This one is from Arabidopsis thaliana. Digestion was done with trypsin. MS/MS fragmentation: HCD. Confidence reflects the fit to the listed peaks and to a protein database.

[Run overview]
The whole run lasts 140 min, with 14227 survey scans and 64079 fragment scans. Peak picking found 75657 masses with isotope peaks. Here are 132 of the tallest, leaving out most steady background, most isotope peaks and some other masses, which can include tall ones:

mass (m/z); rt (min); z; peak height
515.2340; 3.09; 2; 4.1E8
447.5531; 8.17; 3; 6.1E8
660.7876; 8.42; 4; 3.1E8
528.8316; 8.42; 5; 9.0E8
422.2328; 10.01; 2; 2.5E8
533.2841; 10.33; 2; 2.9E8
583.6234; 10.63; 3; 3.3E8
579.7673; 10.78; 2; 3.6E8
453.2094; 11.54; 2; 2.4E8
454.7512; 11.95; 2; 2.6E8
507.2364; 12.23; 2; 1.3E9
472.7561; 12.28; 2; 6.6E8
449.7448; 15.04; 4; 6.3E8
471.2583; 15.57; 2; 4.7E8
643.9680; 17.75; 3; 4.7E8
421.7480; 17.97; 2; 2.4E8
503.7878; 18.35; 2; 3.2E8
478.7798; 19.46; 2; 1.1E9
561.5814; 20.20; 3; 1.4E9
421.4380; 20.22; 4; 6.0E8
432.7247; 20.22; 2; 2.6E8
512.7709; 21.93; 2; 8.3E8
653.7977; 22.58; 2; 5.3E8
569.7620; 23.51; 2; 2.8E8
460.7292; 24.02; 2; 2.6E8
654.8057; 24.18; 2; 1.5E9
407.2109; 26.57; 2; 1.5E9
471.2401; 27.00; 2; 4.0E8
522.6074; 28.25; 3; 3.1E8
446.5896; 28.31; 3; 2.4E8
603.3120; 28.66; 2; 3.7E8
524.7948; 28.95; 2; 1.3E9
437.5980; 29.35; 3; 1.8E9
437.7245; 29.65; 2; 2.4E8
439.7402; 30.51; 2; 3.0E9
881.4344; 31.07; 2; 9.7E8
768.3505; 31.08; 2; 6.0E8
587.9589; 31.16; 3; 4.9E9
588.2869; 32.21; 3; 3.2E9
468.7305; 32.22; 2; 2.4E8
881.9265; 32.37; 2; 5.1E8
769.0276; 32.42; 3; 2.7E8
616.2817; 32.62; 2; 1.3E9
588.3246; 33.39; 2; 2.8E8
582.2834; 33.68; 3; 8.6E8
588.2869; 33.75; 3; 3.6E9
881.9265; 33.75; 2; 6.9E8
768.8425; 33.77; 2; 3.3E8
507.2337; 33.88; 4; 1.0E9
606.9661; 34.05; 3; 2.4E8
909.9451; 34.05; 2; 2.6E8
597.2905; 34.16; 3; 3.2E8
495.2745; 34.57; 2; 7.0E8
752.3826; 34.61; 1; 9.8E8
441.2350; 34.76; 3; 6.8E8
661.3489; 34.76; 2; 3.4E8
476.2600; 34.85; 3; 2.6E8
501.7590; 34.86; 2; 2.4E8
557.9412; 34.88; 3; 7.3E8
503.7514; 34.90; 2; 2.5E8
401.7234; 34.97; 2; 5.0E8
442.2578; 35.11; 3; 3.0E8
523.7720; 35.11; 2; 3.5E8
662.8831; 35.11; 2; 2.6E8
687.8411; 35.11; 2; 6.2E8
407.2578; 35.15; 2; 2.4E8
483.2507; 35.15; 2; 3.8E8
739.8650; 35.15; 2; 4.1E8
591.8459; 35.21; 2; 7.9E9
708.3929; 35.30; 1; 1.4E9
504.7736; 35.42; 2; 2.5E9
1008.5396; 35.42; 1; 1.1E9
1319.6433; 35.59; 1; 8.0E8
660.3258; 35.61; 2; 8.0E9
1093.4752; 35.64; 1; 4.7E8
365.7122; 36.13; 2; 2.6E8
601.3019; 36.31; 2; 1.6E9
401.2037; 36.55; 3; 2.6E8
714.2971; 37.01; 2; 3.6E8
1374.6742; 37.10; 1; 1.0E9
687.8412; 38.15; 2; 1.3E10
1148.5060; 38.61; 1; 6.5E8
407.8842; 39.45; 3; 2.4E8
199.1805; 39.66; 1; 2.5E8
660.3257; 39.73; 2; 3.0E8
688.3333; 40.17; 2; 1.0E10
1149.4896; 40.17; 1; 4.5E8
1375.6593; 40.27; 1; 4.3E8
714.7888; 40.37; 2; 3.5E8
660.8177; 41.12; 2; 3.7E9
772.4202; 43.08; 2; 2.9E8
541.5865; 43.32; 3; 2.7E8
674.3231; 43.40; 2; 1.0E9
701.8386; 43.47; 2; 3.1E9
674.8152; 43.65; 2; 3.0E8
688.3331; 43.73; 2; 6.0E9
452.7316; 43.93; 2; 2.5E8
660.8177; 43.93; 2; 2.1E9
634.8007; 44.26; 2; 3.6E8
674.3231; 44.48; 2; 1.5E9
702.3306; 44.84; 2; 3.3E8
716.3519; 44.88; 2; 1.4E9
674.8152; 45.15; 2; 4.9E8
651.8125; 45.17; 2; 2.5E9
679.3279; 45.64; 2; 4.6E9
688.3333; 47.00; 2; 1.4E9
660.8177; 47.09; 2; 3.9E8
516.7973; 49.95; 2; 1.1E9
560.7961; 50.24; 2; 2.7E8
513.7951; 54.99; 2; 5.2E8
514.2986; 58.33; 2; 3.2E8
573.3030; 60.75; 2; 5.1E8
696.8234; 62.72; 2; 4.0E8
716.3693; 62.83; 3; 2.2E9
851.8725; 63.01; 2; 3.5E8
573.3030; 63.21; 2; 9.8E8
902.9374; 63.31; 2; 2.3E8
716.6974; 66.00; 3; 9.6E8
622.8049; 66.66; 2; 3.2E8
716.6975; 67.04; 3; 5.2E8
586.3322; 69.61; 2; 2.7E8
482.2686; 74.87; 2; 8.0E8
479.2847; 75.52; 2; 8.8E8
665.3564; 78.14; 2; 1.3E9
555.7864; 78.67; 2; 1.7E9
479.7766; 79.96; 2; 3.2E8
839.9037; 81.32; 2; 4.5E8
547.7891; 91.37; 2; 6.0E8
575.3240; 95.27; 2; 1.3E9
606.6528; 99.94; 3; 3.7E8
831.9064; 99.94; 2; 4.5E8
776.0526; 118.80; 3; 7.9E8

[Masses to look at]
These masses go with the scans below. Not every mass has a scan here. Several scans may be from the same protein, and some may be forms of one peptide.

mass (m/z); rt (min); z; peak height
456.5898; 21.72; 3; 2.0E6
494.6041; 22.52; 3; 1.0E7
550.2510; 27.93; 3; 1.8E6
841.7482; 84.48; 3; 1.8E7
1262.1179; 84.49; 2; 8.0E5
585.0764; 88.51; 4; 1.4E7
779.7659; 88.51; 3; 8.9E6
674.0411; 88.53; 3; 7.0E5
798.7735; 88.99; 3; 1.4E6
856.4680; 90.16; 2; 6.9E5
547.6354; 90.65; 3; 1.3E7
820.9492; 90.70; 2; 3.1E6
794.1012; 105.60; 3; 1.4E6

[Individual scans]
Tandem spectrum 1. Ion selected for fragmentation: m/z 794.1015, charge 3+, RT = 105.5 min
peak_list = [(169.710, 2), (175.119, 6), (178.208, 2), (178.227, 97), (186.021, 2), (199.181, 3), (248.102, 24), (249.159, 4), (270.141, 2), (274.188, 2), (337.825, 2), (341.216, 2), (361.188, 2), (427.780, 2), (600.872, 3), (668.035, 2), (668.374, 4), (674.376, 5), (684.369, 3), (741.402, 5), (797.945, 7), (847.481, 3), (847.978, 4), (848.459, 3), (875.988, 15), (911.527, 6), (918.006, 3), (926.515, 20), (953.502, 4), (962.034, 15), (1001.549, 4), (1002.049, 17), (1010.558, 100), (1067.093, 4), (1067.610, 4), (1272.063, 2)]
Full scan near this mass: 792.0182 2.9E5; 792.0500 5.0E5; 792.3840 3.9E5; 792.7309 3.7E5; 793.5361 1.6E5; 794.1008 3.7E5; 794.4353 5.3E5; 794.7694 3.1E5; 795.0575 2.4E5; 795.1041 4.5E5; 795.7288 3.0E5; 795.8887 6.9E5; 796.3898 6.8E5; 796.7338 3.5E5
Explained peaks: {"y1 +R": 175.119, "y2 +V": 274.188, "y9": 911.527, "y12^2 +HYR": 684.369, "y13^2 +N": 741.402, "y14^2 +L": 797.945, "y15^2 +V": 847.481, "y16^2 +G": 875.988, "y17^2 +T": 926.515, "y20^2 +LPA": 1067.093, "b2 +[Carbamyl]-GF": 248.102, "b3 +L": 361.188, "b18^2": 962.034, "b19^2 +P": 1010.558, "y17-NH3^2": 918.006, "y19-NH3^2": 1002.049, "b18-NH3^2": 953.502, "b19-H2O^2": 1001.549, "y15^2 iso1": 847.978}
Putative peptide: [Carbamyl]-GFLPATGVLNHYRPVAVSPSVR
Probability correct: 80%
From: Methylcrotonoyl-CoA carboxylase subunit alpha, mitochondrial (MCCA, Q42523), if the peptide is right

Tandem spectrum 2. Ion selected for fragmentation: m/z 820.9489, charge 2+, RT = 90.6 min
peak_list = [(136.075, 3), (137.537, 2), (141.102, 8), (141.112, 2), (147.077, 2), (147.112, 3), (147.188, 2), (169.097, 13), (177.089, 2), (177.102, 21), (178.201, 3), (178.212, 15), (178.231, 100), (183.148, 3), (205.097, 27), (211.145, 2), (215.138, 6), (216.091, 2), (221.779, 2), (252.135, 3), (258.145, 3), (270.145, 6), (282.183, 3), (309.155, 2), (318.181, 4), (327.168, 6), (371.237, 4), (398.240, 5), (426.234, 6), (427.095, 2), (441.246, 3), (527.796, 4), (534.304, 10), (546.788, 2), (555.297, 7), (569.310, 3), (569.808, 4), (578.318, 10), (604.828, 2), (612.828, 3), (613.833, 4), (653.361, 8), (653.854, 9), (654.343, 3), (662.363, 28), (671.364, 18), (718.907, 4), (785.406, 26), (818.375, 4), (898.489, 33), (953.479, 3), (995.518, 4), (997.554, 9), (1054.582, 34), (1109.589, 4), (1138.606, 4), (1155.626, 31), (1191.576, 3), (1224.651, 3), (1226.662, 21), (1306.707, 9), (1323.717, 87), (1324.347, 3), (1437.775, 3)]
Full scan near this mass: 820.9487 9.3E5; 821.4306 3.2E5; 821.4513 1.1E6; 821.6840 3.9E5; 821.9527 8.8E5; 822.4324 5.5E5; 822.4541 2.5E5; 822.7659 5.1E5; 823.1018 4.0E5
Explained peaks: {"y2 +PV": 215.138, "y3 +R": 371.237, "y4 +Y": 534.304, "y5 +H": 671.364, "y6 +N": 785.406, "y7 +L": 898.489, "y8 +V": 997.554, "y9 +G": 1054.582, "y9^2": 527.796, "y10 +T": 1155.626, "y10^2": 578.318, "y11 +A": 1226.662, "y11^2": 613.833, "y12 +P": 1323.717, "y12^2": 662.363, "y13^2 +L": 718.907, "b2 +GF": 205.097, "b3 +L": 318.181, "y5-NH3": 654.343, "y10-NH3": 1138.606, "y10-NH3^2": 569.808, "y11-H2O^2": 604.828, "y12-NH3": 1306.707, "y12-H2O^2": 653.361, "y12-NH3^2": 653.854, "b6-H2O": 569.310, "a2": 177.102, "internal PA-CO": 141.102, "internal PA": 169.097, "internal LP-CO": 183.148, "internal LP": 211.145, "internal PAT-H2O": 252.135, "internal TGV": 258.145, "internal PAT": 270.145, "internal LPA": 282.183, "internal PATG": 327.168, "internal PATGV": 426.234, "imm(Y)": 136.075}
Putative peptide: GFLPATGVLNHYRPV
Probability correct: 99%
From: Methylcrotonoyl-CoA carboxylase subunit alpha, mitochondrial (MCCA, Q42523)

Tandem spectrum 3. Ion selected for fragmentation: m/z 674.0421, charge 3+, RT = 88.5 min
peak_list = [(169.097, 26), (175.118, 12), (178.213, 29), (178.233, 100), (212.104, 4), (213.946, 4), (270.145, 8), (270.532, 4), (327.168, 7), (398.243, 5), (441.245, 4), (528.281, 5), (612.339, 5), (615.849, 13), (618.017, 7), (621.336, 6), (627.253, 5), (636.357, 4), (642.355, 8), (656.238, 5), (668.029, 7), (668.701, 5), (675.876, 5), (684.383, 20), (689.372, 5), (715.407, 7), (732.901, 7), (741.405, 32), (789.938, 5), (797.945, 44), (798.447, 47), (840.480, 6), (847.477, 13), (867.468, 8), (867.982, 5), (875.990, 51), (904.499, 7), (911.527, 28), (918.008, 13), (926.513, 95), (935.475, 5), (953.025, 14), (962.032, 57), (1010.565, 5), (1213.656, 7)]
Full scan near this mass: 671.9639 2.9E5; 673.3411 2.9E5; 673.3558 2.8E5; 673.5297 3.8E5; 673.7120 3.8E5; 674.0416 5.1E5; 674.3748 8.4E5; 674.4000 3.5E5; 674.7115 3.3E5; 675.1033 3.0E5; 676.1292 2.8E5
Explained peaks: {"y1 +R": 175.118, "y7": 715.407, "y9 +PV": 911.527, "y11^2 +YR": 615.849, "y12^2 +H": 684.383, "y13^2 +N": 741.405, "y14^2 +L": 797.945, "y15^2 +V": 847.477, "y16^2 +G": 875.990, "y17^2 +T": 926.513, "y18^2 +A": 962.032, "b2 +PA": 169.097, "b3 +T": 270.145, "b4 +G": 327.168, "y4-NH3": 441.245, "y5-NH3": 528.281, "y11-NH3": 1213.656, "y12-NH3^2": 675.876, "y16-NH3^2": 867.468, "y17-NH3^2": 918.008, "y18-H2O^2": 953.025, "b9-H2O": 935.475, "prec-H2O^3": 668.029, "y14^2 iso1": 798.447}
Putative peptide: PATGVLNHYRPVAVSPSVR
Probability correct: 99%
From: Methylcrotonoyl-CoA carboxylase subunit alpha, mitochondrial (MCCA, Q42523)

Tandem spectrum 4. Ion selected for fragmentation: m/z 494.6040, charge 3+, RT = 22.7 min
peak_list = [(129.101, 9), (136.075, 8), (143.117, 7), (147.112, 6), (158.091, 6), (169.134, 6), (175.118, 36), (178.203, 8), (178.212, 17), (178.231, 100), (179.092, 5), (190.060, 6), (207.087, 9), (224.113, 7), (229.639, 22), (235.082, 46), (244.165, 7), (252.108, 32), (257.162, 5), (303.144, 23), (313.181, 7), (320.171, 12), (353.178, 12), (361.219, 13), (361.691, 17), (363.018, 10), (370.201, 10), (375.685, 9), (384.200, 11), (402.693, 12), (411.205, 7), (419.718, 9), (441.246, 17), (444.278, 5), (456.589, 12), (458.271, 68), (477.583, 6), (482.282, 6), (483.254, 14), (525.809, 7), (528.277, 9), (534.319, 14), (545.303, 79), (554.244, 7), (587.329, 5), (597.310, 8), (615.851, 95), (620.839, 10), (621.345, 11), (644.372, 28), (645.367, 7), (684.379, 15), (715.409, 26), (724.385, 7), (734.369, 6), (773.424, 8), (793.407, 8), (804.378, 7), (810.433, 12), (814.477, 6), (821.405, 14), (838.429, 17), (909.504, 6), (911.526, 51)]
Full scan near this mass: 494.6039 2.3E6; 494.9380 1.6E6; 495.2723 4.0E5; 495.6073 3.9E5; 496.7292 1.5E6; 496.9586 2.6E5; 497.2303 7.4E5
Compared with scan 3, the neutral mass is about 538.31 Da lighter. The peaks in common include that scan's y1, y7, y9, y11^2 and y12^2.
Explained peaks: {"y1 +R": 175.118, "y3 +SV": 361.219, "y4 +P": 458.271, "y4^2": 229.639, "y5 +S": 545.303, "y6 +V": 644.372, "y7 +A": 715.409, "y8 +V": 814.477, "y9 +P": 911.526, "y10^2 +R": 534.319, "y11^2 +Y": 615.851, "y12^2 +H": 684.379, "y12^3": 456.589, "b2 +NH": 252.108, "b6^2": 384.200, "b7 +A": 838.429, "b7^2": 419.718, "y1-NH3": 158.091, "y2-NH3": 257.162, "y4-NH3": 441.246, "y5-NH3": 528.277, "y10-NH3^2": 525.809, "b2-NH3": 235.082, "b4-NH3": 554.244, "b6-NH3^2": 375.685, "b7-NH3": 821.405, "b7-NH3^2": 411.205, "a2": 224.113, "a7": 810.433, "internal YR": 320.171, "imm(Y)": 136.075}
Putative peptide: NHYRPVAVSPSVR
Probability correct: 99%
From: Methylcrotonoyl-CoA carboxylase subunit alpha, mitochondrial (MCCA, Q42523)

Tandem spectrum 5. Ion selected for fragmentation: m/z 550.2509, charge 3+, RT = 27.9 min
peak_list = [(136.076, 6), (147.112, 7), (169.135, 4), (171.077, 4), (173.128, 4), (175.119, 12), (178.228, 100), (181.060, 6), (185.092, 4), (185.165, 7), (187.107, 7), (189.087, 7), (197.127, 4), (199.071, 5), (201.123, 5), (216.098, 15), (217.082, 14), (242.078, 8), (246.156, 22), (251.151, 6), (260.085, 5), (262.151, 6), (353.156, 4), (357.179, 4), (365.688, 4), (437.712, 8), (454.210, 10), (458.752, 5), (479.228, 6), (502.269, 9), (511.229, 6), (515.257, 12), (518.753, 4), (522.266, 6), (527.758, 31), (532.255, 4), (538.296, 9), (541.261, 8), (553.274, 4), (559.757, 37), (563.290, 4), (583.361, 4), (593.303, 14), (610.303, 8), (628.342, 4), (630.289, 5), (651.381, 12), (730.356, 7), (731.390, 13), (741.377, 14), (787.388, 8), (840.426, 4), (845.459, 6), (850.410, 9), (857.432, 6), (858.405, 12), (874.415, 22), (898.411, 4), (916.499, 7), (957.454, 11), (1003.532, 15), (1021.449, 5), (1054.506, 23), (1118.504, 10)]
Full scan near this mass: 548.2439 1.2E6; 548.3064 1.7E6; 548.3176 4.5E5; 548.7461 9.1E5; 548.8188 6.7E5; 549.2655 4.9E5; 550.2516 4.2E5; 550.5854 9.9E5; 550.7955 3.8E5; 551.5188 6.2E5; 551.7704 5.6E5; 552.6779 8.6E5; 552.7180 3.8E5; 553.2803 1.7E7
Explained peaks: {"y1 +R": 175.119, "y2 +A": 246.156, "y4 +FE": 522.266, "y5 +A": 593.303, "y6 +H": 730.356, "y6^2": 365.688, "y7 +G": 787.388, "y8 +S": 874.415, "y8^2": 437.712, "y9 +M[Oxidation]": 1021.449, "y9^2": 511.229, "y10 +P": 1118.504, "y10^2": 559.757, "b2 +SQ": 216.098, "y9-CH4SO": 957.454, "y9-CH4SO^2": 479.228, "y10-CH4SO": 1054.506, "y10-CH4SO^2": 527.758, "b2-NH3": 199.071, "internal SGHA": 353.156}
Putative peptide: SQSEVPM[Oxidation]SGHAFEAR
Probability correct: 99%
From: Methylcrotonoyl-CoA carboxylase subunit alpha, mitochondrial (MCCA, Q42523)

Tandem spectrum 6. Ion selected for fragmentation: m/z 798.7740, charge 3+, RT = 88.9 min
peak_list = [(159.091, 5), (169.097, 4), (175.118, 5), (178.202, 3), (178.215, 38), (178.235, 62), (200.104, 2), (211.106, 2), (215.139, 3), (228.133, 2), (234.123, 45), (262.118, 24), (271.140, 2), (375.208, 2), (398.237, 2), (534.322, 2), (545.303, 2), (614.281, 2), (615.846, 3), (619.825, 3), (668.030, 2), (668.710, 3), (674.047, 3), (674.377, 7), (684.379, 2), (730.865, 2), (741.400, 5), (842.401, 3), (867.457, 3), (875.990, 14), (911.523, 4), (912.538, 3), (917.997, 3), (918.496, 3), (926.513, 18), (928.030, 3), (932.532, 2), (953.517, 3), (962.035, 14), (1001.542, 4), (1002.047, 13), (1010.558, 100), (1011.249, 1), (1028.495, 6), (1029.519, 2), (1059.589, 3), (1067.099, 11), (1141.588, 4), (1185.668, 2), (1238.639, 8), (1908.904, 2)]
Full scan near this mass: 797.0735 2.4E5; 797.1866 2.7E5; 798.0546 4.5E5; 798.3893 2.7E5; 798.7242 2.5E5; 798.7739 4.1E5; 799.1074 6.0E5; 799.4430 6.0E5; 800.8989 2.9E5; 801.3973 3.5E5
Against scan 3, the neutral mass is about 374.20 Da heavier. The peaks in common include that scan's y1, y9, y11^2, y12^2, y13^2, y17^2 and y18^2.
Explained peaks: {"y1 +R": 175.118, "y5": 545.303, "y9": 911.523, "y10^2 +R": 534.322, "y11^2 +Y": 615.846, "y12^2 +H": 684.379, "y13^2 +N": 741.400, "y17^2": 926.513, "y18^2 +A": 962.035, "y19^2 +P": 1010.558, "y20^2 +L": 1067.099, "b2 +[Carbamidomethyl]-GF": 262.118, "b3 +L": 375.208, "y17-NH3^2": 917.997, "y18-NH3^2": 953.517, "y19-H2O^2": 1001.542, "y19-NH3^2": 1002.047, "b16-NH3^2": 867.457, "a2": 234.123, "internal PA": 169.097, "internal LN": 228.133, "y17-NH3^2 iso1": 918.496}
Putative peptide: [Carbamidomethyl]-GFLPATGVLNHYRPVAVSPSVR
Probability correct: 60%
From: Methylcrotonoyl-CoA carboxylase subunit alpha, mitochondrial (MCCA, Q42523), if the peptide is right

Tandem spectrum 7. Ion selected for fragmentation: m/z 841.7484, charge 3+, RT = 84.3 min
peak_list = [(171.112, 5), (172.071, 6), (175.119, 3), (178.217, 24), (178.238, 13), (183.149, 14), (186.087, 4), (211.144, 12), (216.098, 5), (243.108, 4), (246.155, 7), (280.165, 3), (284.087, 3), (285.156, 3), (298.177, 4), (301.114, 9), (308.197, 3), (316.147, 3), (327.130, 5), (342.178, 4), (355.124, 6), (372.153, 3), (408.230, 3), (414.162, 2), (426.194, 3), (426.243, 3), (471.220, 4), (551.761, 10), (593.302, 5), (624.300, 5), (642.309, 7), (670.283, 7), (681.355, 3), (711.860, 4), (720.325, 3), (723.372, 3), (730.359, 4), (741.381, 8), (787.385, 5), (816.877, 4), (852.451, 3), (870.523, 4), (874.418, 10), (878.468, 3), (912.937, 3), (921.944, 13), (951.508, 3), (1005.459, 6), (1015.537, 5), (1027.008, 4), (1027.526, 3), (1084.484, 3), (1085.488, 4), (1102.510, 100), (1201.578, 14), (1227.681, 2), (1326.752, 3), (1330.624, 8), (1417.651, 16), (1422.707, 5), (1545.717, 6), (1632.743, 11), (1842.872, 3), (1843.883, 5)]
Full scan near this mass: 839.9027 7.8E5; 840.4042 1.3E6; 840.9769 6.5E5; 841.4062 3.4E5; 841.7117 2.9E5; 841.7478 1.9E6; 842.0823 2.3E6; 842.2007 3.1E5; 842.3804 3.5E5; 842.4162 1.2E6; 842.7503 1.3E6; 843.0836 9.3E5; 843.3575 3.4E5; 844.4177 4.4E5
Against scan 5, this peptide measures about 874.49 Da heavier. Shared peaks include scan 5's y1, y2, y5, y6, y7 and y8.
Explained peaks: {"y1 +R": 175.119, "y2 +A": 246.155, "y5 +AFE": 593.302, "y6 +H": 730.359, "y7 +G": 787.385, "y8 +S": 874.418, "y9 +M": 1005.459, "y10 +P": 1102.510, "y10^2": 551.761, "y11 +V": 1201.578, "y12 +E": 1330.624, "y13 +S": 1417.651, "y14 +Q": 1545.717, "y15 +S": 1632.743, "y15^2": 816.877, "y17 +PL": 1842.872, "y17^2": 921.944, "y19^2 +PL": 1027.008, "b2 +VA": 171.112, "b3 +N": 285.156, "b4 +G": 342.178, "b5 +E": 471.220, "b7 +PL": 681.355, "y10-H2O": 1084.484, "y10-NH3": 1085.488, "y17-H2O^2": 912.937, "internal NG": 172.071, "internal PL-CO": 183.149, "internal AN": 186.087, "internal PL": 211.144, "internal SQ": 216.098, "internal ANG": 243.108, "internal PLS-H2O": 280.165, "internal PLS": 298.177, "internal NGE": 301.114, "internal PLP": 308.197, "internal SEV": 316.147, "internal ANGE": 372.153, "internal PLSQSE": 642.309, "y17 iso1": 1843.883}
Putative peptide: VANGEPLPLSQSEVPMSGHAFEAR
Probability correct: 99%
From: Methylcrotonoyl-CoA carboxylase subunit alpha, mitochondrial (MCCA, Q42523)

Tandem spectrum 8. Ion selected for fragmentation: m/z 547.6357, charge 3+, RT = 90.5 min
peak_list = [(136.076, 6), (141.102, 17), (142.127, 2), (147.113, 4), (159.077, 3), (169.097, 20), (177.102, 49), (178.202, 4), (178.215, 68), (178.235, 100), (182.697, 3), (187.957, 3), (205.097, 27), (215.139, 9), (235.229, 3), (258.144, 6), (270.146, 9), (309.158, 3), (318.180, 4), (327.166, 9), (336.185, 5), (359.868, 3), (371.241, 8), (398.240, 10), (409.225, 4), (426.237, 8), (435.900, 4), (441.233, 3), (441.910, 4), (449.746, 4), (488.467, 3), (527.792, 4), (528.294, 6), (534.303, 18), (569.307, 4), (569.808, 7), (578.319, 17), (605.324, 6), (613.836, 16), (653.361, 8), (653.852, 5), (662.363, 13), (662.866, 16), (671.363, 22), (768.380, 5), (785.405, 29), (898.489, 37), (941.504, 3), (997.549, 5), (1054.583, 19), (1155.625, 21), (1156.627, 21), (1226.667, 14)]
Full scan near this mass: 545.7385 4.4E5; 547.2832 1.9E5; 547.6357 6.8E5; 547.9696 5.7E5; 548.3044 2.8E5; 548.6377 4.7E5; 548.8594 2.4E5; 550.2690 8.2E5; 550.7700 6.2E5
The same neutral mass as scan 2, at another charge and at about the same time. Recurring here: scan 2's y8, y9, y9^2, y10, y10^2, y11, y11^2 and y12^2.
Explained peaks: {"y2 +PV": 215.139, "y3 +R": 371.241, "y4 +Y": 534.303, "y5 +H": 671.363, "y5^2": 336.185, "y6 +N": 785.405, "y7 +L": 898.489, "y7^2": 449.746, "y8 +V": 997.549, "y9 +G": 1054.583, "y9^2": 527.792, "y10 +T": 1155.625, "y10^2": 578.319, "y11 +A": 1226.667, "y11^2": 613.836, "y12^2 +P": 662.363, "y12^3": 441.910, "b2 +GF": 205.097, "b3 +L": 318.180, "y6-NH3": 768.380, "y7-NH3^2": 441.233, "y10-NH3^2": 569.808, "y11-NH3^2": 605.324, "y12-H2O^2": 653.361, "y12-NH3^2": 653.852, "b6-H2O": 569.307, "a2": 177.102, "internal PA-CO": 141.102, "internal TG": 159.077, "internal PA": 169.097, "internal TGV": 258.144, "internal PAT": 270.146, "internal PATG": 327.166, "internal PATGV": 426.237, "imm(Y)": 136.076, "y12^2 iso1": 662.866, "y10 iso1": 1156.627}
Putative peptide: GFLPATGVLNHYRPV
Probability correct: 99%
From: Methylcrotonoyl-CoA carboxylase subunit alpha, mitochondrial (MCCA, Q42523)

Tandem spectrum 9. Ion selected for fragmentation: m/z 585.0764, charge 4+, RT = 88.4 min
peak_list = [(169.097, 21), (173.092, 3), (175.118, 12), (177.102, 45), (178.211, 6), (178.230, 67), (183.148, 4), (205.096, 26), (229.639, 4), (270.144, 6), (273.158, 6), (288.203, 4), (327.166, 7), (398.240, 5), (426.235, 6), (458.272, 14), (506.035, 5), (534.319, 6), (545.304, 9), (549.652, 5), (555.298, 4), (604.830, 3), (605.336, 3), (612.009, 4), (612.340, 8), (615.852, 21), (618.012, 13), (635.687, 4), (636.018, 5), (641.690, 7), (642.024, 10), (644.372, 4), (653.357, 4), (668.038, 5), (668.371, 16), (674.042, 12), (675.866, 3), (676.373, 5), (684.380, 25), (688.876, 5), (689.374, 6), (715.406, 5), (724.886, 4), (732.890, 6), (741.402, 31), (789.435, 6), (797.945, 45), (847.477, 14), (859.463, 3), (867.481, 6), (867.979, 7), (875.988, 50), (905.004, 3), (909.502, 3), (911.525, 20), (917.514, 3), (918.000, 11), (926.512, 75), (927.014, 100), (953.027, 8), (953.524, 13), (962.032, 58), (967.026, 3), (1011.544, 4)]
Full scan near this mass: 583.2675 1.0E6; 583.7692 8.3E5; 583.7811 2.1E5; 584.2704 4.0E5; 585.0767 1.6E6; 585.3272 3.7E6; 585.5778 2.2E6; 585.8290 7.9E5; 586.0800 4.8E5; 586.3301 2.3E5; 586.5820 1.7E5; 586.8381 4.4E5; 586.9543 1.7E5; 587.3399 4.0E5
Relative to scan 3, this peptide measures about 317.17 Da heavier. The two peak together, so the shorter may have broken off the longer in the ion source. Shared peaks include scan 3's y9, y11^2, y12^2, y13^2, y14^2, y16^2, y17^2 and y18^2.
Explained peaks: {"y1 +R": 175.118, "y4 +PSV": 458.272, "y4^2": 229.639, "y5 +S": 545.304, "y5^2": 273.158, "y6 +V": 644.372, "y7 +A": 715.406, "y9 +PV": 911.525, "y10^2 +R": 534.319, "y11^2 +Y": 615.852, "y12^2 +H": 684.380, "y13^2 +N": 741.402, "y14^2 +L": 797.945, "y16^2 +GV": 875.988, "y17^2 +T": 926.512, "y17^3": 618.012, "y18^2 +A": 962.032, "y18^3": 641.690, "y19^3 +P": 674.042, "b2 +GF": 205.096, "y12-NH3^2": 675.866, "y13-NH3^2": 732.890, "y14-NH3^2": 789.435, "y16-NH3^2": 867.481, "y17-H2O^2": 917.514, "y17-NH3^2": 918.000, "y18-H2O^2": 953.027, "a2": 177.102, "internal PA": 169.097, "internal AT": 173.092, "internal PAT": 270.144, "internal PATG": 327.166, "internal PATGV": 426.235, "y18^3 iso1": 642.024, "y12-NH3^2 iso1": 676.373, "y16-NH3^2 iso1": 867.979, "y17^2 iso1": 927.014, "y18-H2O^2 iso1": 953.524}
Putative peptide: GFLPATGVLNHYRPVAVSPSVR
Probability correct: 99%
From: Methylcrotonoyl-CoA carboxylase subunit alpha, mitochondrial (MCCA, Q42523)

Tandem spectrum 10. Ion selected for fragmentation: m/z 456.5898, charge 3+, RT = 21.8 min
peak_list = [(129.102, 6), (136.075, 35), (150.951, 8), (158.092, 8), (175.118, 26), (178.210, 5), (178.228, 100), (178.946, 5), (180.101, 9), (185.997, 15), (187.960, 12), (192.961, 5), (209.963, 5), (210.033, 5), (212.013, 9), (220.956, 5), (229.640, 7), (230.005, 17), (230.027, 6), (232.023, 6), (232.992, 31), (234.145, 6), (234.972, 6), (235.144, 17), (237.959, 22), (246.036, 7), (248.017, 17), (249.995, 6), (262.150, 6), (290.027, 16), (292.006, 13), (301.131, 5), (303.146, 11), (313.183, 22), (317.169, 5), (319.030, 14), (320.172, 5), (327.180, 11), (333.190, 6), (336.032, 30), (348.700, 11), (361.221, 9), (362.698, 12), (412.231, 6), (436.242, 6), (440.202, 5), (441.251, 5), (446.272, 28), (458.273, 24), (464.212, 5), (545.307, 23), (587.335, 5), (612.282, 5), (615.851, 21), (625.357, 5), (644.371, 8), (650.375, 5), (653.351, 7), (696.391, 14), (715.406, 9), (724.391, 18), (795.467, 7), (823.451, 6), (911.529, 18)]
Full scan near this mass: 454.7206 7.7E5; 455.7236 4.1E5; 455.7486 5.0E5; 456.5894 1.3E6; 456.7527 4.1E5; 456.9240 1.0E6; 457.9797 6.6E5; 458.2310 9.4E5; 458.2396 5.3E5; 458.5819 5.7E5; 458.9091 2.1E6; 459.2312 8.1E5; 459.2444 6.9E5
Relative to scan 4, this peptide measures about 114.04 Da lighter. Shared peaks include that scan's y3, y4, y4^2, y5, y6, y7, y9 and y11^2. Moved by the same mass, divided by the ion's charge: that scan's b6^2 to 327.180 (b5^2 here), b7 to 724.391 (b6 here), b7^2 to 362.698 (b6^2 here).
Explained peaks: {"y1 +R": 175.118, "y3 +SV": 361.221, "y4 +P": 458.273, "y4^2": 229.640, "y5 +S": 545.307, "y6 +V": 644.371, "y7 +A": 715.406, "y9 +PV": 911.529, "y11^2 +YR": 615.851, "b2 +HY": 301.131, "b5 +RPV": 653.351, "b5^2": 327.180, "b6 +A": 724.391, "b6^2": 362.698, "b7 +V": 823.451, "b7^2": 412.231, "y1-NH3": 158.092, "y4-NH3": 441.251, "b3-NH3": 440.202, "a5": 625.357, "a6": 696.391, "a7": 795.467, "imm(Y)": 136.075}
Putative peptide: HYRPVAVSPSVR
Probability correct: 99%
From: Methylcrotonoyl-CoA carboxylase subunit alpha, mitochondrial (MCCA, Q42523)

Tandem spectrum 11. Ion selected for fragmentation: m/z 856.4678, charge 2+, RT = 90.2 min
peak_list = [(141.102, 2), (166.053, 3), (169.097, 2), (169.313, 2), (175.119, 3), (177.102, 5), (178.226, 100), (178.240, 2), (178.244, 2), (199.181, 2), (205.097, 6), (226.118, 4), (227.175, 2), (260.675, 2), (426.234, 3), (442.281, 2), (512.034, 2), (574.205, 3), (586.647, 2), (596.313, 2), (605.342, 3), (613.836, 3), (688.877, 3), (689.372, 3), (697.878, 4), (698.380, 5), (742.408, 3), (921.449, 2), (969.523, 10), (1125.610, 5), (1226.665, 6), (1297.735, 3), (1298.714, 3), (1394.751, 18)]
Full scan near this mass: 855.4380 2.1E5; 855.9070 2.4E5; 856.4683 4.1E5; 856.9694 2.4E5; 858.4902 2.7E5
Against scan 8, this peptide measures about 71.04 Da heavier. Recurring here: that scan's b2. Moved by the same mass: scan 8's y3 to 442.281 (y4 here), y4 to 605.342 (y5 here), y5 to 742.408 (y6 here), y7 to 969.523 (y8 here), y9 to 1125.610 (y10 here).
Explained peaks: {"y4": 442.281, "y5 +Y": 605.342, "y6 +H": 742.408, "y8 +LN": 969.523, "y10 +GV": 1125.610, "y11 +T": 1226.665, "y11^2": 613.836, "y13 +PA": 1394.751, "y13^2": 697.878, "b2 +GF": 205.097, "y13-H2O^2": 688.877, "y13-NH3^2": 689.372, "a2": 177.102, "internal PATGV": 426.234, "y13^2 iso1": 698.380}
Putative peptide: GFLPATGVLNHYRPVA
Probability correct: 99%
From: Methylcrotonoyl-CoA carboxylase subunit alpha, mitochondrial (MCCA, Q42523)

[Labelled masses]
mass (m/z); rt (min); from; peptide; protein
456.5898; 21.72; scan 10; HYRPVAVSPSVR; MCCA
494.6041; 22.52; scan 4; NHYRPVAVSPSVR; MCCA
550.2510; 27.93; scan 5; SQSEVPM[Oxidation]SGHAFEAR; MCCA
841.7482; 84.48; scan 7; VANGEPLPLSQSEVPMSGHAFEAR; MCCA
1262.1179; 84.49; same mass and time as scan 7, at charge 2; VANGEPLPLSQSEVPMSGHAFEAR; MCCA
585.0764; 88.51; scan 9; GFLPATGVLNHYRPVAVSPSVR; MCCA
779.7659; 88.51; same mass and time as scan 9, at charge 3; GFLPATGVLNHYRPVAVSPSVR; MCCA
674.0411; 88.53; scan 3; PATGVLNHYRPVAVSPSVR; MCCA
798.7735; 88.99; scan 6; [Carbamidomethyl]-GFLPATGVLNHYRPVAVSPSVR (uncertain); MCCA, if the peptide is right
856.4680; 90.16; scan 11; GFLPATGVLNHYRPVA; MCCA
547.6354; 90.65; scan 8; GFLPATGVLNHYRPV; MCCA
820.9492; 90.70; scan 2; GFLPATGVLNHYRPV; MCCA
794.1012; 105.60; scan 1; [Carbamyl]-GFLPATGVLNHYRPVAVSPSVR (uncertain); MCCA, if the peptide is right

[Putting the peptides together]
- Scans 2, 3, 4, 5, 7, 8, 9, 10 and 11: 8 peptides of Methylcrotonoyl-CoA carboxylase subunit alpha, mitochondrial (MCCA, Q42523). These scans cover residues 352-375 and 384-405 of its 734 residues. Scans 1 and 6 may belong here too.